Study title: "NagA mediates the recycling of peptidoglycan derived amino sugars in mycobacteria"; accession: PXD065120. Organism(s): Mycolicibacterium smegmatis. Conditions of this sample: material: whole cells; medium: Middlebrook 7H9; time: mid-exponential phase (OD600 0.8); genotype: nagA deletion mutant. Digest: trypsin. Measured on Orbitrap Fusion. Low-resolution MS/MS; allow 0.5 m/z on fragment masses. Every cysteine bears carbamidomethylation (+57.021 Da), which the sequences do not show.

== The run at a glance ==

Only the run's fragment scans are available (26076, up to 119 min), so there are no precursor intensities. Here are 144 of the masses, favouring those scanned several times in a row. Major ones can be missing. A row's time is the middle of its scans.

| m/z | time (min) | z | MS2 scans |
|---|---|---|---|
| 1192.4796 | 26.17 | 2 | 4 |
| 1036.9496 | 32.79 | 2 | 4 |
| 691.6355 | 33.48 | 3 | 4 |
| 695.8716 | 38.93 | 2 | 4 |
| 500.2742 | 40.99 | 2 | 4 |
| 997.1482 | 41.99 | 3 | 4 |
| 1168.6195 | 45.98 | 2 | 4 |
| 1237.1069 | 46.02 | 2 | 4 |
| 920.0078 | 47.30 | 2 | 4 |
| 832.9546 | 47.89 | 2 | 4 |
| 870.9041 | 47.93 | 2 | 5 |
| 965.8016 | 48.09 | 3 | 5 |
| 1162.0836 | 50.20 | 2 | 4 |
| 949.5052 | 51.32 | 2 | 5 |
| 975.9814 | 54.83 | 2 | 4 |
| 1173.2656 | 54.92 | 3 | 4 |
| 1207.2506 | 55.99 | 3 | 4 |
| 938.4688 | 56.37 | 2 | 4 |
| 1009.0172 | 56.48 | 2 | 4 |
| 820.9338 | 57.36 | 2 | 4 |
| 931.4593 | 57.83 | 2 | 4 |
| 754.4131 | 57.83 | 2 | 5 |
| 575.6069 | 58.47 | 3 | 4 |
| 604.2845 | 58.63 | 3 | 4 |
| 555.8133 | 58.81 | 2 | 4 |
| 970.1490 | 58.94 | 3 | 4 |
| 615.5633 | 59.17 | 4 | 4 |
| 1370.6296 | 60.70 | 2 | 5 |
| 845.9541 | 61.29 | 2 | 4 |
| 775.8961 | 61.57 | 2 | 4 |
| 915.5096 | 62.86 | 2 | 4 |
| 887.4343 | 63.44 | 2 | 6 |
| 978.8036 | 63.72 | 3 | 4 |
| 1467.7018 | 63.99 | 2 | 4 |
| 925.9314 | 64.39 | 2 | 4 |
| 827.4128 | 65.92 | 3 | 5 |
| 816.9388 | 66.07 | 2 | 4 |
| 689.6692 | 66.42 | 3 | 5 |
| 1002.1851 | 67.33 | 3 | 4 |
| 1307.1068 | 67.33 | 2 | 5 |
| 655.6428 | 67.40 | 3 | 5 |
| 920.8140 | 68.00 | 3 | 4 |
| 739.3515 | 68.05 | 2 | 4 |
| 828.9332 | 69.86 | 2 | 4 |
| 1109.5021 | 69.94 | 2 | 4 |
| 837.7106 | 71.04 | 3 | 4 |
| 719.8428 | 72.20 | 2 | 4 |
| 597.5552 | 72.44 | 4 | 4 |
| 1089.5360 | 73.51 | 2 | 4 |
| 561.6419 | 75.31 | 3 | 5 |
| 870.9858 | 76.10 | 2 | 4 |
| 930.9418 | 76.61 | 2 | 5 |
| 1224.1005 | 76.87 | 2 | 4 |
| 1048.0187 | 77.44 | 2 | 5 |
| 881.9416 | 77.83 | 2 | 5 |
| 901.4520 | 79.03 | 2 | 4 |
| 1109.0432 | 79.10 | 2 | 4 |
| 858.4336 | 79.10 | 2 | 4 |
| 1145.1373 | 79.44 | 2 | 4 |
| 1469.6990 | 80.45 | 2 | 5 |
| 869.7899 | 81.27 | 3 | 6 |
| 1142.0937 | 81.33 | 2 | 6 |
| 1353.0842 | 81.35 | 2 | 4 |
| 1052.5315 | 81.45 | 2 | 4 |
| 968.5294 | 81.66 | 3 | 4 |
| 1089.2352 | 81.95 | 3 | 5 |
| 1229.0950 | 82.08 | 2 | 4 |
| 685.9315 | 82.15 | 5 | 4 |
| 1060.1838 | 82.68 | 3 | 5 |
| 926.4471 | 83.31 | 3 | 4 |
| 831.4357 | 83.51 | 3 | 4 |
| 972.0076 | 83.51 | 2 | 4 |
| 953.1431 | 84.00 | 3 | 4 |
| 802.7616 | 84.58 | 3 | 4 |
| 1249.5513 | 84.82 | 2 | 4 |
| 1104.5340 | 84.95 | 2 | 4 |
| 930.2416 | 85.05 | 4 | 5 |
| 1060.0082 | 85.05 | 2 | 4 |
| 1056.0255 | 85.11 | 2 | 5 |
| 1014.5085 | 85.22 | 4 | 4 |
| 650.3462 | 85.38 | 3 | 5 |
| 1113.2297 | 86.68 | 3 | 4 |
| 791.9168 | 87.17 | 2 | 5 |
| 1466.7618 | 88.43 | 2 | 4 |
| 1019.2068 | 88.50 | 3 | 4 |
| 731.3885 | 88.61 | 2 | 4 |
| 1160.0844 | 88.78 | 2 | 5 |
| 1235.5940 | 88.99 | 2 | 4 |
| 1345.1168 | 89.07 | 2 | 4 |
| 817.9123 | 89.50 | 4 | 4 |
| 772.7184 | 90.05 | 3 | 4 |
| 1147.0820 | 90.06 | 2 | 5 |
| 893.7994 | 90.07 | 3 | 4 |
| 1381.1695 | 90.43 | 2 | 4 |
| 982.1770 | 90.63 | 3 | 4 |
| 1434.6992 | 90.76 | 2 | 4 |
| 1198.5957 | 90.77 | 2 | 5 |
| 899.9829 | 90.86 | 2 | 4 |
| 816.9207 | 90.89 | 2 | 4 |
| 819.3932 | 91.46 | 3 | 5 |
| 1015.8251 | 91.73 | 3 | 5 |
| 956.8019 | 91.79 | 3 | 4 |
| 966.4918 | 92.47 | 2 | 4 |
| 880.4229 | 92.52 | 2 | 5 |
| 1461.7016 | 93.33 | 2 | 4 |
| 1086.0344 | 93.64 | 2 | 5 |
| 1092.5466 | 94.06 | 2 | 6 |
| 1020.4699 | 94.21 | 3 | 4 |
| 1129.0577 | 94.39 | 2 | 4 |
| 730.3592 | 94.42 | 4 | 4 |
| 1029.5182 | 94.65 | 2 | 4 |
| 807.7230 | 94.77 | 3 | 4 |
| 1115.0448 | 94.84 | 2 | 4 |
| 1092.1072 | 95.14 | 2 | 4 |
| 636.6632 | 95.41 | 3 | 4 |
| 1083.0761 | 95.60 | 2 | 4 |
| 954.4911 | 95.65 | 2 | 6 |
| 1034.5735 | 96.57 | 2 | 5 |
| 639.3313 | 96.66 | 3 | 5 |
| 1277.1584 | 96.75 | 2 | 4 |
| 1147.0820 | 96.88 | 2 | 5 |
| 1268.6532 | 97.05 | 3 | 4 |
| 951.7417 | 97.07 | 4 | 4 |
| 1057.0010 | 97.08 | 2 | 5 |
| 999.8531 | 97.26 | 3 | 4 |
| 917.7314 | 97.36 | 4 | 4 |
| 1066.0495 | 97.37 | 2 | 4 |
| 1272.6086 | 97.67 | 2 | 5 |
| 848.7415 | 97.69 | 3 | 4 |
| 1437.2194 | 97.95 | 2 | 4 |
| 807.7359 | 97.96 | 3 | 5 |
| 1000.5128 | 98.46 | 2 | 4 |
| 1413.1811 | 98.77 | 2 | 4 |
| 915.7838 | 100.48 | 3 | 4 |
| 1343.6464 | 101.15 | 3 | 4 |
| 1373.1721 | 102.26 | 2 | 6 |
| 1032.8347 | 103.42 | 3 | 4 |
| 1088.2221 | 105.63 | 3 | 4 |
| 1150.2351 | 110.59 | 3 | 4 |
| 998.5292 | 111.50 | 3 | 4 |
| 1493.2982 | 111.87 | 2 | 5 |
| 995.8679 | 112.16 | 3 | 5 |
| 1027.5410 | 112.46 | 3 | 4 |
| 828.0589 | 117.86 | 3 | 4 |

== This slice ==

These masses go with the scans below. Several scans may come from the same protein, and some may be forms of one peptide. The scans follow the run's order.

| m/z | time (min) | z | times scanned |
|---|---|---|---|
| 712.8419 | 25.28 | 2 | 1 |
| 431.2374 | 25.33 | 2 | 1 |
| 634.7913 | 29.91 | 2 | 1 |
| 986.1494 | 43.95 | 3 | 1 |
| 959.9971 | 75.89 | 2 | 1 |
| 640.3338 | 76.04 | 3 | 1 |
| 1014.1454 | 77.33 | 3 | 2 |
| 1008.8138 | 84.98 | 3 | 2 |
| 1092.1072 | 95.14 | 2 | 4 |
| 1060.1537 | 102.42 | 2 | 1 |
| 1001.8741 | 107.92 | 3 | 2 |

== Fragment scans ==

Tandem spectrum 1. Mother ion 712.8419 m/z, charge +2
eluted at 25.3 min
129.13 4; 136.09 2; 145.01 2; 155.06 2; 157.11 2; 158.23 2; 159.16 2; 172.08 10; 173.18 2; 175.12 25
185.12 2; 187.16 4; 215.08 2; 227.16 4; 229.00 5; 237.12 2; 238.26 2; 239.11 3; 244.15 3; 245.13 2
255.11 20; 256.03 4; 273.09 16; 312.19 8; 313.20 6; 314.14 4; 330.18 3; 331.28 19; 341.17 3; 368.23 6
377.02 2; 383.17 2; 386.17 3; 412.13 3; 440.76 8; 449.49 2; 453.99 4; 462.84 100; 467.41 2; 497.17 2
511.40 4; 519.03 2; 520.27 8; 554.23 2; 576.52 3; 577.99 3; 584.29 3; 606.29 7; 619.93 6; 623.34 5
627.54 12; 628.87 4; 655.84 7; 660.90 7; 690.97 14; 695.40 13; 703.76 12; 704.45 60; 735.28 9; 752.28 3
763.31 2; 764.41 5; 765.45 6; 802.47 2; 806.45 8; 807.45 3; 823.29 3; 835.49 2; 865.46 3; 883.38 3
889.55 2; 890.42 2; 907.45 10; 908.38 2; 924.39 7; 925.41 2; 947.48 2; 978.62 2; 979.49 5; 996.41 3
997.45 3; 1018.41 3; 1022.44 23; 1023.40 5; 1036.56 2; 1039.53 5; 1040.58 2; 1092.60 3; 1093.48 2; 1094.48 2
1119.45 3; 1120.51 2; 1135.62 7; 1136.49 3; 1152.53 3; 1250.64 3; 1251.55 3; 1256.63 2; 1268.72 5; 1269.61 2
Interpreted peaks: 175.12 [y1 +R], 331.28 [y2 +R], 623.34 [y4 +YE], 752.28 [y5 +E], 924.39 [y7 +TA], 462.84 [y7++], 1039.53 [y8 +D], 520.27 [y8++], 1152.53 [y9 +I], 627.54 [y10++ +T], 655.84 [y11++ +G], 172.08 [b2 +NG], 273.09 [b3 +T], 386.17 [b4 +I], 802.47 [b8], 1094.48 [b10 +YE], 1250.64 [b11 +R], 157.11 [y1-H2O], 606.29 [y4-NH3], 735.28 [y5-NH3], 806.45 [y6-NH3], 907.45 [y7-NH3], 1022.44 [y8-NH3], 1135.62 [y9-NH3], 155.06 [b2-NH3], 255.11 [b3-H2O], 368.23 [b4-H2O], 584.29 [b6-H2O], 703.76 [parent-H2O++], 136.09 [imm(Y)], 807.45 [y6-NH3 M+1], 908.38 [y7-NH3 M+1], 925.41 [y7 M+1], 1023.40 [y8-NH3 M+1], 1040.58 [y8 M+1], 1136.49 [y9-NH3 M+1], 1251.55 [b11 M+1]
Call: NGTIDTAEYERR (99%)
From: 5-methyltetrahydropteroyltriglutamate--homocysteine methyltransferase (metE, A0R6Q9)

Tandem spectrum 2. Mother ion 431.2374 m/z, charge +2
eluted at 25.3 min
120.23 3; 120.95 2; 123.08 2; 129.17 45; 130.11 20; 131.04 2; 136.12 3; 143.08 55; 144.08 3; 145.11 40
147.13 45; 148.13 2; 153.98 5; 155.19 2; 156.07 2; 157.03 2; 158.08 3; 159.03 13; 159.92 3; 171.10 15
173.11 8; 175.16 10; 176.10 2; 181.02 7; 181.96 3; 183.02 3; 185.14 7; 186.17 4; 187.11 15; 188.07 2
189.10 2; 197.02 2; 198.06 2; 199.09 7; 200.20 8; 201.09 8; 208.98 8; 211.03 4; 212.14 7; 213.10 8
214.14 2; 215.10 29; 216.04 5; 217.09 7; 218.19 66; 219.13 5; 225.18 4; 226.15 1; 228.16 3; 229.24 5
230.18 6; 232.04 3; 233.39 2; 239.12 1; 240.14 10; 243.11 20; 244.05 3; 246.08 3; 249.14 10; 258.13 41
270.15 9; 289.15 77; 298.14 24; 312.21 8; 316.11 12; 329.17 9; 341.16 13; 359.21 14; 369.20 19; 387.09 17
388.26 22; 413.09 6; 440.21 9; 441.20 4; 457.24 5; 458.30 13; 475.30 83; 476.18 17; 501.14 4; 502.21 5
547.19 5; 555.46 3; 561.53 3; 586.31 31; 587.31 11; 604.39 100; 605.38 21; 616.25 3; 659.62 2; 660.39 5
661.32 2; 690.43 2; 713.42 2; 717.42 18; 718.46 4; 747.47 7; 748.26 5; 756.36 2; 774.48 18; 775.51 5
Interpreted peaks: 147.13 [y1 +K], 218.19 [y2 +A], 289.15 [y3 +A], 388.26 [y4 +V], 475.30 [y5 +S], 604.39 [y6 +E], 717.42 [y7 +L], 774.48 [y8 +G], 145.11 [b2 +SG], 258.13 [b3 +L], 387.09 [b4 +E], 129.17 [y1-H2O], 200.20 [y2-H2O], 201.09 [y2-NH3], 458.30 [y5-NH3], 240.14 [b3-H2O], 369.20 [b4-H2O], 230.18 [a3], 359.21 [y7++ or a4], 476.18 [y5 M+1], 605.38 [y6 M+1], 718.46 [y7 M+1], 775.51 [y8 M+1]
Call: SGLESVAAK (99%)
From: 5-methyltetrahydropteroyltriglutamate--homocysteine methyltransferase (metE, A0R6Q9)

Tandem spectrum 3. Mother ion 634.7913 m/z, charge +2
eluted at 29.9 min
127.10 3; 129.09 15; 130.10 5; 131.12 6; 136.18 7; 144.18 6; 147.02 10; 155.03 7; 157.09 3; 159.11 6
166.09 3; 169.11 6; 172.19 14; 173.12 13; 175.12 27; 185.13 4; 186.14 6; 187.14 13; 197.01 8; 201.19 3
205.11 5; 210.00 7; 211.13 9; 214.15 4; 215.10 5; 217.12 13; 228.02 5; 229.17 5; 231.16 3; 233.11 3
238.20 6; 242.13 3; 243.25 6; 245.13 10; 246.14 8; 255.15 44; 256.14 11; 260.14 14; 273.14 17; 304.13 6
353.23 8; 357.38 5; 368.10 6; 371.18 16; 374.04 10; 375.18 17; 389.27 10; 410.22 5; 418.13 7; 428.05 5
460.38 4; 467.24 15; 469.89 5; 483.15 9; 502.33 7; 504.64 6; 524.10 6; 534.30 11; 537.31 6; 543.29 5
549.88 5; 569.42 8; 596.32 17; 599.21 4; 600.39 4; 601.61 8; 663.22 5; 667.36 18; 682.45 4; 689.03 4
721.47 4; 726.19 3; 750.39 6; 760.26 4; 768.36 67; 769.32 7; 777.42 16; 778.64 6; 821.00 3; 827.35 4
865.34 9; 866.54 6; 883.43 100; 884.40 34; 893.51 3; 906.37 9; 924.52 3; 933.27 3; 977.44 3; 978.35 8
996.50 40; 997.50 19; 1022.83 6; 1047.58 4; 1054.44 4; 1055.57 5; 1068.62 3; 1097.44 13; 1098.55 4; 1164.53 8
Relative to scan 1, the neutral mass is about 156.10 Da lighter. The peaks in common include that scan's b2, b3 and y1. Moved by the same mass: scan 1's y4 to 467.24 (y3 here), y5 to 596.32 (y4 here), y7 to 768.36 (y6 here), y8 to 883.43 (y7 here), y9 to 996.50 (y8 here).
Interpreted peaks: 175.12 [y1 +R], 304.13 [y2 +E], 467.24 [y3 +Y], 596.32 [y4 +E], 667.36 [y5 +A], 768.36 [y6 +T], 883.43 [y7 +D], 996.50 [y8 +I], 1097.44 [y9 +T], 172.19 [b2 +NG], 273.14 [b3 +T], 157.09 [y1-H2O], 750.39 [y6-H2O], 865.34 [y7-H2O], 155.03 [b2-NH3], 255.15 [b3-H2O], 483.15 [b5-H2O], 144.18 [a2], 245.13 [a3], 136.18 [imm(Y)], 769.32 [y6 M+1], 866.54 [y7-H2O M+1], 884.40 [y7 M+1], 997.50 [y8 M+1], 1098.55 [y9 M+1]
Call: NGTIDTAEYER (99%)
From: 5-methyltetrahydropteroyltriglutamate--homocysteine methyltransferase (metE, A0R6Q9)

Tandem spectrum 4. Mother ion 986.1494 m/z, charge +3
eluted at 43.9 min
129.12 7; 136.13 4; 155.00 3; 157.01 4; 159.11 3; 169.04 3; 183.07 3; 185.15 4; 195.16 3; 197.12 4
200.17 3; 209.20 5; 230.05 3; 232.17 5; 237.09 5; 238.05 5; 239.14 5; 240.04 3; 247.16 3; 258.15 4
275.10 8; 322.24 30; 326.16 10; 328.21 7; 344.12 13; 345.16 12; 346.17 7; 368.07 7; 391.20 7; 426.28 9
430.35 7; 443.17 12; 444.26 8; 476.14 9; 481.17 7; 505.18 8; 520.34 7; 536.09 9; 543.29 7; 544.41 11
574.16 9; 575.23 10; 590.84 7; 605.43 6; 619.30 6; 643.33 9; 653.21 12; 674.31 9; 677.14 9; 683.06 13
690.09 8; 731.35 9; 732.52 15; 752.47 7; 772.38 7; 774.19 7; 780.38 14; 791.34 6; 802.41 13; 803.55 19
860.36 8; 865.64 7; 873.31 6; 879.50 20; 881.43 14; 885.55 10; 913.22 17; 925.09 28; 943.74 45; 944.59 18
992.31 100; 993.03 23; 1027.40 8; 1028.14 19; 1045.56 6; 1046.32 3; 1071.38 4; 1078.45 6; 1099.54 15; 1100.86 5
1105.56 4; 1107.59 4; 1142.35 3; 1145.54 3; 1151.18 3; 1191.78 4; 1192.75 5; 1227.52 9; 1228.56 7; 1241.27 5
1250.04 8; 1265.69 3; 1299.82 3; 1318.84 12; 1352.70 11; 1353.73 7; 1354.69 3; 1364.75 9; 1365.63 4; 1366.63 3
Interpreted peaks: 476.14 [y3 +WDR], 575.23 [y4 +V], 674.31 [y5 +V], 731.35 [y6 +G], 860.36 [y7 +E], 1227.52 [y10 +EHT], 732.52 [y12++ +VH], 943.74 [y16++], 992.31 [y17++ +P], 925.09 [y24+++], 185.15 [b2 +IA], 322.24 [b3 +H], 574.16 [b5 +HD], 802.41 [b7 +DL], 1071.38 [b10 +TAP], 1265.69 [b12 +PP], 865.64 [b16++], 885.55 [b8-H2O], 683.06 [b13++ or y11++], 1364.75 [b13 or y11], 159.11 [imm(W)], 1228.56 [y10 M+1]
Call: IAHHDDLTAPPPVEVHEHTEGVVWDR (99%)
From: Ribonuclease Z (rnz, A0R0Z8)

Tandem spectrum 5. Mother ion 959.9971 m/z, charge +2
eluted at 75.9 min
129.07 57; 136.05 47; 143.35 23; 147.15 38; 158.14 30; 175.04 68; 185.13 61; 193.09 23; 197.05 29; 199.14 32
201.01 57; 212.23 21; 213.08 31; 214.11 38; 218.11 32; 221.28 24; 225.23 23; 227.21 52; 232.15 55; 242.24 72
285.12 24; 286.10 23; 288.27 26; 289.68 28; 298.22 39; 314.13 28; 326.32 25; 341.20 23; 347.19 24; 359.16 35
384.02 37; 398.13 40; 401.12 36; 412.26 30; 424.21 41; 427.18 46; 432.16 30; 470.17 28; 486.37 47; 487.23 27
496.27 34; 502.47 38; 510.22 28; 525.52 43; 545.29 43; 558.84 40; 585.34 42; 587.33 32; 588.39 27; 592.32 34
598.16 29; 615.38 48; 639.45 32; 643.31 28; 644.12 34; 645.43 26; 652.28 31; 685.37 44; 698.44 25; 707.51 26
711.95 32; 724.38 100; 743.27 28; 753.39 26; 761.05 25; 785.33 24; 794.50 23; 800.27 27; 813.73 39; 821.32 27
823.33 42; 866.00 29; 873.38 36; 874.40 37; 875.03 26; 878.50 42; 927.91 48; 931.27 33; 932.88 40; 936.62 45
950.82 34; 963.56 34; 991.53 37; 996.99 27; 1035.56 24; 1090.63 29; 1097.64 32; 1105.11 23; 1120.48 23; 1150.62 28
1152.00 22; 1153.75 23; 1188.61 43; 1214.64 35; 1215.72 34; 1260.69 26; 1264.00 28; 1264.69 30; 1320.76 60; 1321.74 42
Interpreted peaks: 175.04 [y1 +R], 401.12 [y3 +PE], 587.33 [y5 +GE], 724.38 [y6 +H], 823.33 [y7 +V], 936.62 [y8 +L], 1035.56 [y9 +V], 1150.62 [y10 +D], 1320.76 [y12 +GL], 242.24 [b2 +LQ], 486.37 [b4 +ED], 158.14 [y1-NH3], 225.23 [b2-NH3], 214.11 [a2], 950.82 [parent-H2O++], 1321.74 [y12 M+1]
Call: LQEDLGLDVLVHGEPER (99%)
From: 5-methyltetrahydropteroyltriglutamate--homocysteine methyltransferase (metE, A0R6Q9)

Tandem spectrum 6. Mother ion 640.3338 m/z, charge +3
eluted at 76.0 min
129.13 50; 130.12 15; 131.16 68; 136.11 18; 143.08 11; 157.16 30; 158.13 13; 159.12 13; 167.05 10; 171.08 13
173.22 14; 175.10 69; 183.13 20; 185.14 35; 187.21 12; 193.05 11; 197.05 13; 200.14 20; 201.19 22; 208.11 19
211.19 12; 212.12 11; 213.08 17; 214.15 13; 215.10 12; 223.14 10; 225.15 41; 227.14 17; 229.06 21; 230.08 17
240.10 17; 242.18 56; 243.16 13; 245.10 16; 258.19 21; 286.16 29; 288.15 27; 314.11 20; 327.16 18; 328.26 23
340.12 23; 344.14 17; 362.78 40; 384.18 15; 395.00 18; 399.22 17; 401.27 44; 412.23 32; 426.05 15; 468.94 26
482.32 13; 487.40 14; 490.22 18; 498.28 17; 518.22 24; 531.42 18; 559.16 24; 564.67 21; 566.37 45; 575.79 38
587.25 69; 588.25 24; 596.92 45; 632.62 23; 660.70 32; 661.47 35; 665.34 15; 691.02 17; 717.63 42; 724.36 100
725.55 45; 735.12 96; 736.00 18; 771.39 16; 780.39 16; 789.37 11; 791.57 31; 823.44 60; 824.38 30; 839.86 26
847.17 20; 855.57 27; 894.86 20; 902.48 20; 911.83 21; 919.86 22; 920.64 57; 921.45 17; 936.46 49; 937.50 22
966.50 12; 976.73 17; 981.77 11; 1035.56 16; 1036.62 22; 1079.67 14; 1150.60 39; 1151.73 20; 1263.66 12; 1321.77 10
Same neutral mass as scan 5, at another charge and at about the same time. The peaks in common include that scan's y1, y3, y5, y6, y7, y8, y9 and y10.
Interpreted peaks: 175.10 [y1 +R], 401.27 [y3 +PE], 201.19 [y3++], 587.25 [y5 +GE], 724.36 [y6 +H], 362.78 [y6++], 823.44 [y7 +V], 412.23 [y7++], 936.46 [y8 +L], 468.94 [y8++], 1035.56 [y9 +V], 518.22 [y9++], 1150.60 [y10 +D], 575.79 [y10++], 1263.66 [y11 +L], 632.62 [y11++], 660.70 [y12++ +G], 717.63 [y13++ +L], 242.18 [b2 +LQ], 157.16 [y1-H2O], 286.16 [y2-H2O], 225.15 [b2-NH3], 384.18 [y3-NH3 or y10+++], 588.25 [y5 M+1], 725.55 [y6 M+1], 824.38 [y7 M+1], 937.50 [y8 M+1], 1151.73 [y10 M+1]
Call: LQEDLGLDVLVHGEPER (99%)
From: 5-methyltetrahydropteroyltriglutamate--homocysteine methyltransferase (metE, A0R6Q9)

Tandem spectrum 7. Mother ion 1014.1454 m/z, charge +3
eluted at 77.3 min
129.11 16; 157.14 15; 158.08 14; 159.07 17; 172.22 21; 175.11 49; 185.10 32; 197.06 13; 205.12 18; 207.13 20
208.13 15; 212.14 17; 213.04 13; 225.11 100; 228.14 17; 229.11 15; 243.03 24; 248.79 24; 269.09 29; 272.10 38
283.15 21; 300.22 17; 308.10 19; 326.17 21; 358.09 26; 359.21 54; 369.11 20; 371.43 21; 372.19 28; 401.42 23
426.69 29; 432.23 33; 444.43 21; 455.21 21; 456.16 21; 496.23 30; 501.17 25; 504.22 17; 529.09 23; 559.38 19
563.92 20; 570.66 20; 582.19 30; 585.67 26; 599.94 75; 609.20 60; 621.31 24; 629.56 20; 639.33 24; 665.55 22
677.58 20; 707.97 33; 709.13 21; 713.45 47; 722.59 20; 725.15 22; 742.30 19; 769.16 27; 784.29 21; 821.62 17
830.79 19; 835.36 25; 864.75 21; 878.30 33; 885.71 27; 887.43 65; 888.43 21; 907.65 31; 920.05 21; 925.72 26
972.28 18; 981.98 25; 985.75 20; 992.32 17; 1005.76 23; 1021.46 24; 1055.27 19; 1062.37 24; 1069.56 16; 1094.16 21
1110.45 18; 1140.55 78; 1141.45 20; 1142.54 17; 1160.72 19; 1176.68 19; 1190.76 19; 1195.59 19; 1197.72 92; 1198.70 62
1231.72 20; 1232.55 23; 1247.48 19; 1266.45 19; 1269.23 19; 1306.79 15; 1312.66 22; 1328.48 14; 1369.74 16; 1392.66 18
Interpreted peaks: 175.11 [y1 +R], 272.10 [y2 +P], 359.21 [y3 +S], 496.23 [y4 +H], 248.79 [y4++], 609.20 [y5 +I], 887.43 [y7 +YD], 444.43 [y7++], 1140.55 [y10 +PGV], 1197.72 [y11 +G], 677.58 [y13++ +GV], 225.11 [b2 +SH], 372.19 [b3 +M(+15.99)], 501.17 [b4 +E], 713.45 [b6 +VL], 621.31 [b11++], 1312.66 [b12 +A], 157.14 [y1-H2O], 582.19 [b5-H2O], 835.36 [b16-H2O++], 197.06 [a2], 888.43 [y7 M+1], 1141.45 [y10 M+1], 1198.70 [y11 M+1]
Call: SHM(+15.99)EVLDDLNAAGFGNGVGPGVYDIHSPR (99%)
From: 5-methyltetrahydropteroyltriglutamate--homocysteine methyltransferase (metE, A0R6Q9)

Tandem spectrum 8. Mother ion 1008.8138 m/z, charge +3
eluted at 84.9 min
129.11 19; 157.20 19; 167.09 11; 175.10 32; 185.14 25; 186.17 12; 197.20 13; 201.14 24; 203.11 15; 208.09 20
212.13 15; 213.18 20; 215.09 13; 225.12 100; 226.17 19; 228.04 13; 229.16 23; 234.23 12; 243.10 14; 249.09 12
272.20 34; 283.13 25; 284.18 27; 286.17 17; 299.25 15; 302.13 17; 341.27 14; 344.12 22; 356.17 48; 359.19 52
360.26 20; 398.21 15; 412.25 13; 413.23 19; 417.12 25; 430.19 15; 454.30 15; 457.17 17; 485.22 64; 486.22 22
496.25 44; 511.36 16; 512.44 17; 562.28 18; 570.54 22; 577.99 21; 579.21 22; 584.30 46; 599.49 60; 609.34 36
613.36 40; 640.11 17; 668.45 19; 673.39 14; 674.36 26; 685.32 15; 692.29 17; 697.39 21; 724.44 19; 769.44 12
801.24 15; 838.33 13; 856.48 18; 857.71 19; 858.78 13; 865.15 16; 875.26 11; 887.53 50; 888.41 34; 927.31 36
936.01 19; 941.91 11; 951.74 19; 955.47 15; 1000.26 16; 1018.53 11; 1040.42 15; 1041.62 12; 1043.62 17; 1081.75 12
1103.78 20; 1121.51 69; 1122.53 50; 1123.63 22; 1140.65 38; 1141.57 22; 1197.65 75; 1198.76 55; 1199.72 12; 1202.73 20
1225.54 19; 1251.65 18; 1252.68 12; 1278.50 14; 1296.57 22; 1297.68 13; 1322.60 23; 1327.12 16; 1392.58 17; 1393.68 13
Compared with scan 7, this peptide measures about 15.99 Da lighter. Recurring here: scan 7's y1, y2, y3, y4, y5, y7, y10 and y11. Shifted by that mass, divided by the ion's charge: that scan's b3 to 356.17, b4 to 485.22, b6 to 697.39, b11++ to 613.36, b12 to 1296.57.
Interpreted peaks: 175.10 [y1 +R], 272.20 [y2 +P], 359.19 [y3 +S], 496.25 [y4 +H], 609.34 [y5 +I], 724.44 [y6 +D], 887.53 [y7 +Y], 1043.62 [y9 +GV], 1140.65 [y10 +P], 1197.65 [y11 +G], 599.49 [y11++], 936.01 [y19++], 225.12 [b2 +SH], 356.17 [b3 +M], 485.22 [b4 +E], 243.10 [b4++], 584.30 [b5 +V], 697.39 [b6 +L], 1040.42 [b9 +DDL], 577.99 [b10++ +N], 1225.54 [b11 +A], 613.36 [b11++], 1296.57 [b12 +A], 197.20 [a2], 457.17 [a4], 865.15 [y17++ or b17++], 486.22 [b4 M+1], 888.41 [y7 M+1], 1141.57 [y10 M+1], 1198.76 [y11 M+1], 1297.68 [b12 M+1]
Call: SHMEVLDDLNAAGFGNGVGPGVYDIHSPR (99%)
From: 5-methyltetrahydropteroyltriglutamate--homocysteine methyltransferase (metE, A0R6Q9)

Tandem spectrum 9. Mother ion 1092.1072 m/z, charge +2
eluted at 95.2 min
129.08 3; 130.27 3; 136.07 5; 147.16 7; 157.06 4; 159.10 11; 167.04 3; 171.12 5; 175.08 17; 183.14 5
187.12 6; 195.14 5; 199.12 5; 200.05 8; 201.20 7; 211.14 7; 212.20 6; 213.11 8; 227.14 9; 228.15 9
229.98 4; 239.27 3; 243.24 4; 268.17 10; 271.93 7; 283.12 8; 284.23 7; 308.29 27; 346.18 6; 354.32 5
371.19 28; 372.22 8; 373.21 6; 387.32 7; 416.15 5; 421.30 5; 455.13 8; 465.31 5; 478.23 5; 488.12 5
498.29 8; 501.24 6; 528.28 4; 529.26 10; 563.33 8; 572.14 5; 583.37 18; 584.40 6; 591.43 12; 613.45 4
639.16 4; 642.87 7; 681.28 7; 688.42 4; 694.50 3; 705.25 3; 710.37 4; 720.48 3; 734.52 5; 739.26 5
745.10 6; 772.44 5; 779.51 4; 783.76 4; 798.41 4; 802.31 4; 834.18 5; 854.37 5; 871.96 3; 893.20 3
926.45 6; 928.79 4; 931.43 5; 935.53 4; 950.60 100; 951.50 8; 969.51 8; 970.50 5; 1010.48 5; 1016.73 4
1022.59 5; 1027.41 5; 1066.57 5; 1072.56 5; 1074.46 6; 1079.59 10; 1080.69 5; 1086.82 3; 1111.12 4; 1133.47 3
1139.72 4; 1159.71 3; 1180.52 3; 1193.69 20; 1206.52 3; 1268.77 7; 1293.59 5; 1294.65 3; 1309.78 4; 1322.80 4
Interpreted peaks: 175.08 [y1 +R], 772.44 [y7], 935.53 [y8 +Y], 1022.59 [y9 +S], 1079.59 [y10 +G], 950.60 [y18++], 171.12 [b2 +LG], 478.23 [b5 +LPP], 591.43 [b6 +L], 688.42 [b7 +P], 529.26 [y5-H2O], 1086.82 [b11-H2O], 563.33 [a6], 136.07 [imm(Y)], 1080.69 [y10 M+1]
Call: LGLPPLPTTTIGSYPQTSAIR (99%)
From: 5-methyltetrahydropteroyltriglutamate--homocysteine methyltransferase (metE, A0R6Q9)

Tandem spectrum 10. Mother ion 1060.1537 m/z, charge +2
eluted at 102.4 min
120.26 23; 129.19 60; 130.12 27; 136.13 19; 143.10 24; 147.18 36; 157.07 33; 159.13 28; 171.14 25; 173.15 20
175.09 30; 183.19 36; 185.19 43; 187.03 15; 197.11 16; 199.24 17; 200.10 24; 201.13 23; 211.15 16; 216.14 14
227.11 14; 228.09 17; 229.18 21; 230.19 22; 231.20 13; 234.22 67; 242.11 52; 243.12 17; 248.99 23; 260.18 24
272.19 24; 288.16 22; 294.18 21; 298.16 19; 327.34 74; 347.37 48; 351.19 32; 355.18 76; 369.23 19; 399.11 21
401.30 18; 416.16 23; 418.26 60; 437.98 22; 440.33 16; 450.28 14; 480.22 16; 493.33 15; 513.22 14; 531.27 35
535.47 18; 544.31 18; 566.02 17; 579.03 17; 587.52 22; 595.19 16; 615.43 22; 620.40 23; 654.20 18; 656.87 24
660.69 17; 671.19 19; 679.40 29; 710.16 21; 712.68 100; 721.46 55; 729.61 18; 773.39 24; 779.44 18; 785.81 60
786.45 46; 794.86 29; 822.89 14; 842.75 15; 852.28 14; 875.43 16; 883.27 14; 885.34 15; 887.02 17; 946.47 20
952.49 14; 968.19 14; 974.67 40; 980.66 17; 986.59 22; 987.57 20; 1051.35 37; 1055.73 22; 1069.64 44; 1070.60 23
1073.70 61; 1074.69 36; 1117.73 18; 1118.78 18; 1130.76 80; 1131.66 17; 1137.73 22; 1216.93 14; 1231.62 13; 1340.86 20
Interpreted peaks: 147.18 [y1 +K], 234.22 [y2 +S], 347.37 [y3 +L], 418.26 [y4 +A], 531.27 [y5 +L], 779.44 [y7 +TF], 883.27 [y17++], 968.19 [y19++ +GI], 185.19 [b2 +AL], 242.11 [b3 +G], 355.18 [b4 +I], 679.40 [b7 +PAR], 974.67 [b10 +PVV], 1073.70 [b11 +V], 1130.76 [b12 +G], 1340.86 [b14 +PI], 129.19 [y1-H2O], 216.14 [y2-H2O], 401.30 [y4-NH3], 1055.73 [b11-H2O], 157.07 [a2], 1051.35 [parent-H2O++], 120.26 [imm(F)], 1074.69 [b11 M+1], 1131.66 [b12 M+1]
Call: ALGIPARPVVVGPITFLALSK (99%)
From: 5-methyltetrahydropteroyltriglutamate--homocysteine methyltransferase (metE, A0R6Q9)

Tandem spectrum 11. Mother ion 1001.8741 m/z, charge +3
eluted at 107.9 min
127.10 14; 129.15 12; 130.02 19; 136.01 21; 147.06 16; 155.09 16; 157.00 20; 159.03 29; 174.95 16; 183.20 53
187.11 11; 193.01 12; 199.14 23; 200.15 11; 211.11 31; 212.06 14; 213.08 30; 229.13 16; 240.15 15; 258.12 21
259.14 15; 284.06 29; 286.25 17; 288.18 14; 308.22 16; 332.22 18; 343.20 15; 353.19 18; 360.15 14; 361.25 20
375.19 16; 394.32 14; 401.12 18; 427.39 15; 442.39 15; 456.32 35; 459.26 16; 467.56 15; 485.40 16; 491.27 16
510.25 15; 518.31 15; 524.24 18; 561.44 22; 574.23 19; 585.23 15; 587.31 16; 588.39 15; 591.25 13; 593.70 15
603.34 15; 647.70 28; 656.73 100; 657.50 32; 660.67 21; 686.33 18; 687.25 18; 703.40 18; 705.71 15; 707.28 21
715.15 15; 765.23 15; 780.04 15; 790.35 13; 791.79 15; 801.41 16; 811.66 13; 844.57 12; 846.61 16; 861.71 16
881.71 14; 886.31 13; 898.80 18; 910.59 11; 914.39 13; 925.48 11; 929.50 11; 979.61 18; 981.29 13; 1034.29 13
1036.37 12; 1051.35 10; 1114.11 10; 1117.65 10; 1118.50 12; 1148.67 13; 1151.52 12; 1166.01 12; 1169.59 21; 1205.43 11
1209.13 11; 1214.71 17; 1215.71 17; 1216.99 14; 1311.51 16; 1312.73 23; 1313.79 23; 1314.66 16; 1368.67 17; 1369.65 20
Interpreted peaks: 147.06 [y1 +K], 361.25 [y3 +TL], 561.44 [y5 +EA], 1117.65 [y11], 1214.71 [y12 +P], 656.73 [y13++ +P], 1368.67 [y14 +G], 846.61 [y17++ +PII], 286.25 [b2 +WV], 1312.73 [b12], 129.15 [y1-H2O], 456.32 [b4-H2O], 603.34 [b5-H2O], 1215.71 [y12 M+1]
Call: WVSTFTPDAPPLPIIGPPGTAEVVEATLK (90%)
From: Ribonuclease Z (rnz, A0R0Z8)

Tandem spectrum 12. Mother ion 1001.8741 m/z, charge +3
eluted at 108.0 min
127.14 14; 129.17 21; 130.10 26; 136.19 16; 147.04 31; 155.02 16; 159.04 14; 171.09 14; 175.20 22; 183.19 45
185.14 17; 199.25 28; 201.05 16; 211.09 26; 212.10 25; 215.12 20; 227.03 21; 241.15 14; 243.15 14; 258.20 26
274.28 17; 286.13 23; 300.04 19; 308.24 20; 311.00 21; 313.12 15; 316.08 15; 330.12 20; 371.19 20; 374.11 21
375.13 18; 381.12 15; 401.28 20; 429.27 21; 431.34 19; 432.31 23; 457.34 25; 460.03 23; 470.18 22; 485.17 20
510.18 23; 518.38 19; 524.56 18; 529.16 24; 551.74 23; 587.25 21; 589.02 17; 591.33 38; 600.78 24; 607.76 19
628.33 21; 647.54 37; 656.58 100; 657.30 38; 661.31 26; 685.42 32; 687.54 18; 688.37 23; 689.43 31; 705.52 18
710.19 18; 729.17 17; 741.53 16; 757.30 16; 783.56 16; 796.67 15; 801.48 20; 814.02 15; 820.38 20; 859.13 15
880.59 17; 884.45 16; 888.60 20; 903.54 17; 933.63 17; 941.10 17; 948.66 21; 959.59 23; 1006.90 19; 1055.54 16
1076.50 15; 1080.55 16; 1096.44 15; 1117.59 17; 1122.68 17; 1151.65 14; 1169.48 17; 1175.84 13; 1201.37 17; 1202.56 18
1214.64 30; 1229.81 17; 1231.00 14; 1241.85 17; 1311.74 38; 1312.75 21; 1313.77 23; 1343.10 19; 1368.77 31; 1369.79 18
The same precursor as scan 11 and at about the same time. Shared peaks include that scan's b2, y1, y11, y12, y13++ and y14.
Interpreted peaks: 147.04 [y1 +K], 432.31 [y4 +ATL], 888.60 [y8], 959.59 [y9 +A], 1117.59 [y11 +GT], 1214.64 [y12 +P], 1311.74 [y13 +P], 656.58 [y13++], 1368.77 [y14 +G], 286.13 [b2 +WV], 130.10 [y1-NH3], 243.15 [y2-NH3], 258.20 [a2], 741.53 [y15++ or y7-H2O], 1369.79 [y14 M+1]
Call: WVSTFTPDAPPLPIIGPPGTAEVVEATLK (90%)
From: Ribonuclease Z (rnz, A0R0Z8)

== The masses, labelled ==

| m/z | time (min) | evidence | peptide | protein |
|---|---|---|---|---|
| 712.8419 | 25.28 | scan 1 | NGTIDTAEYERR | metE |
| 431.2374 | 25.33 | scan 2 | SGLESVAAK | metE |
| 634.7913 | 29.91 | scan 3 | NGTIDTAEYER | metE |
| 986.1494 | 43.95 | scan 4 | IAHHDDLTAPPPVEVHEHTEGVVWDR | rnz |
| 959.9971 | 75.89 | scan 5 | LQEDLGLDVLVHGEPER | metE |
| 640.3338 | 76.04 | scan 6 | LQEDLGLDVLVHGEPER | metE |
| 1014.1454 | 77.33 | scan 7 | SHM(+15.99)EVLDDLNAAGFGNGVGPGVYDIHSPR | metE |
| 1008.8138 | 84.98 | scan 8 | SHMEVLDDLNAAGFGNGVGPGVYDIHSPR | metE |
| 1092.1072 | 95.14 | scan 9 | LGLPPLPTTTIGSYPQTSAIR | metE |
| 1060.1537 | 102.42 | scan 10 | ALGIPARPVVVGPITFLALSK | metE |
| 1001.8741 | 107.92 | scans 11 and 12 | WVSTFTPDAPPLPIIGPPGTAEVVEATLK | rnz |

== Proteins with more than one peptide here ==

- Scans 1, 2, 3, 5, 6, 7, 8, 9 and 10: 7 peptides of 5-methyltetrahydropteroyltriglutamate--homocysteine methyltransferase (metE, A0R6Q9). These scans cover residues 48-56, 164-184, 438-458, 466-477, 488-504 and 686-714 of its 771 residues.
- Scans 4, 11 and 12: 2 peptides of Ribonuclease Z (rnz, A0R0Z8). These scans cover residues 78-106 and 116-141 of its 286 residues.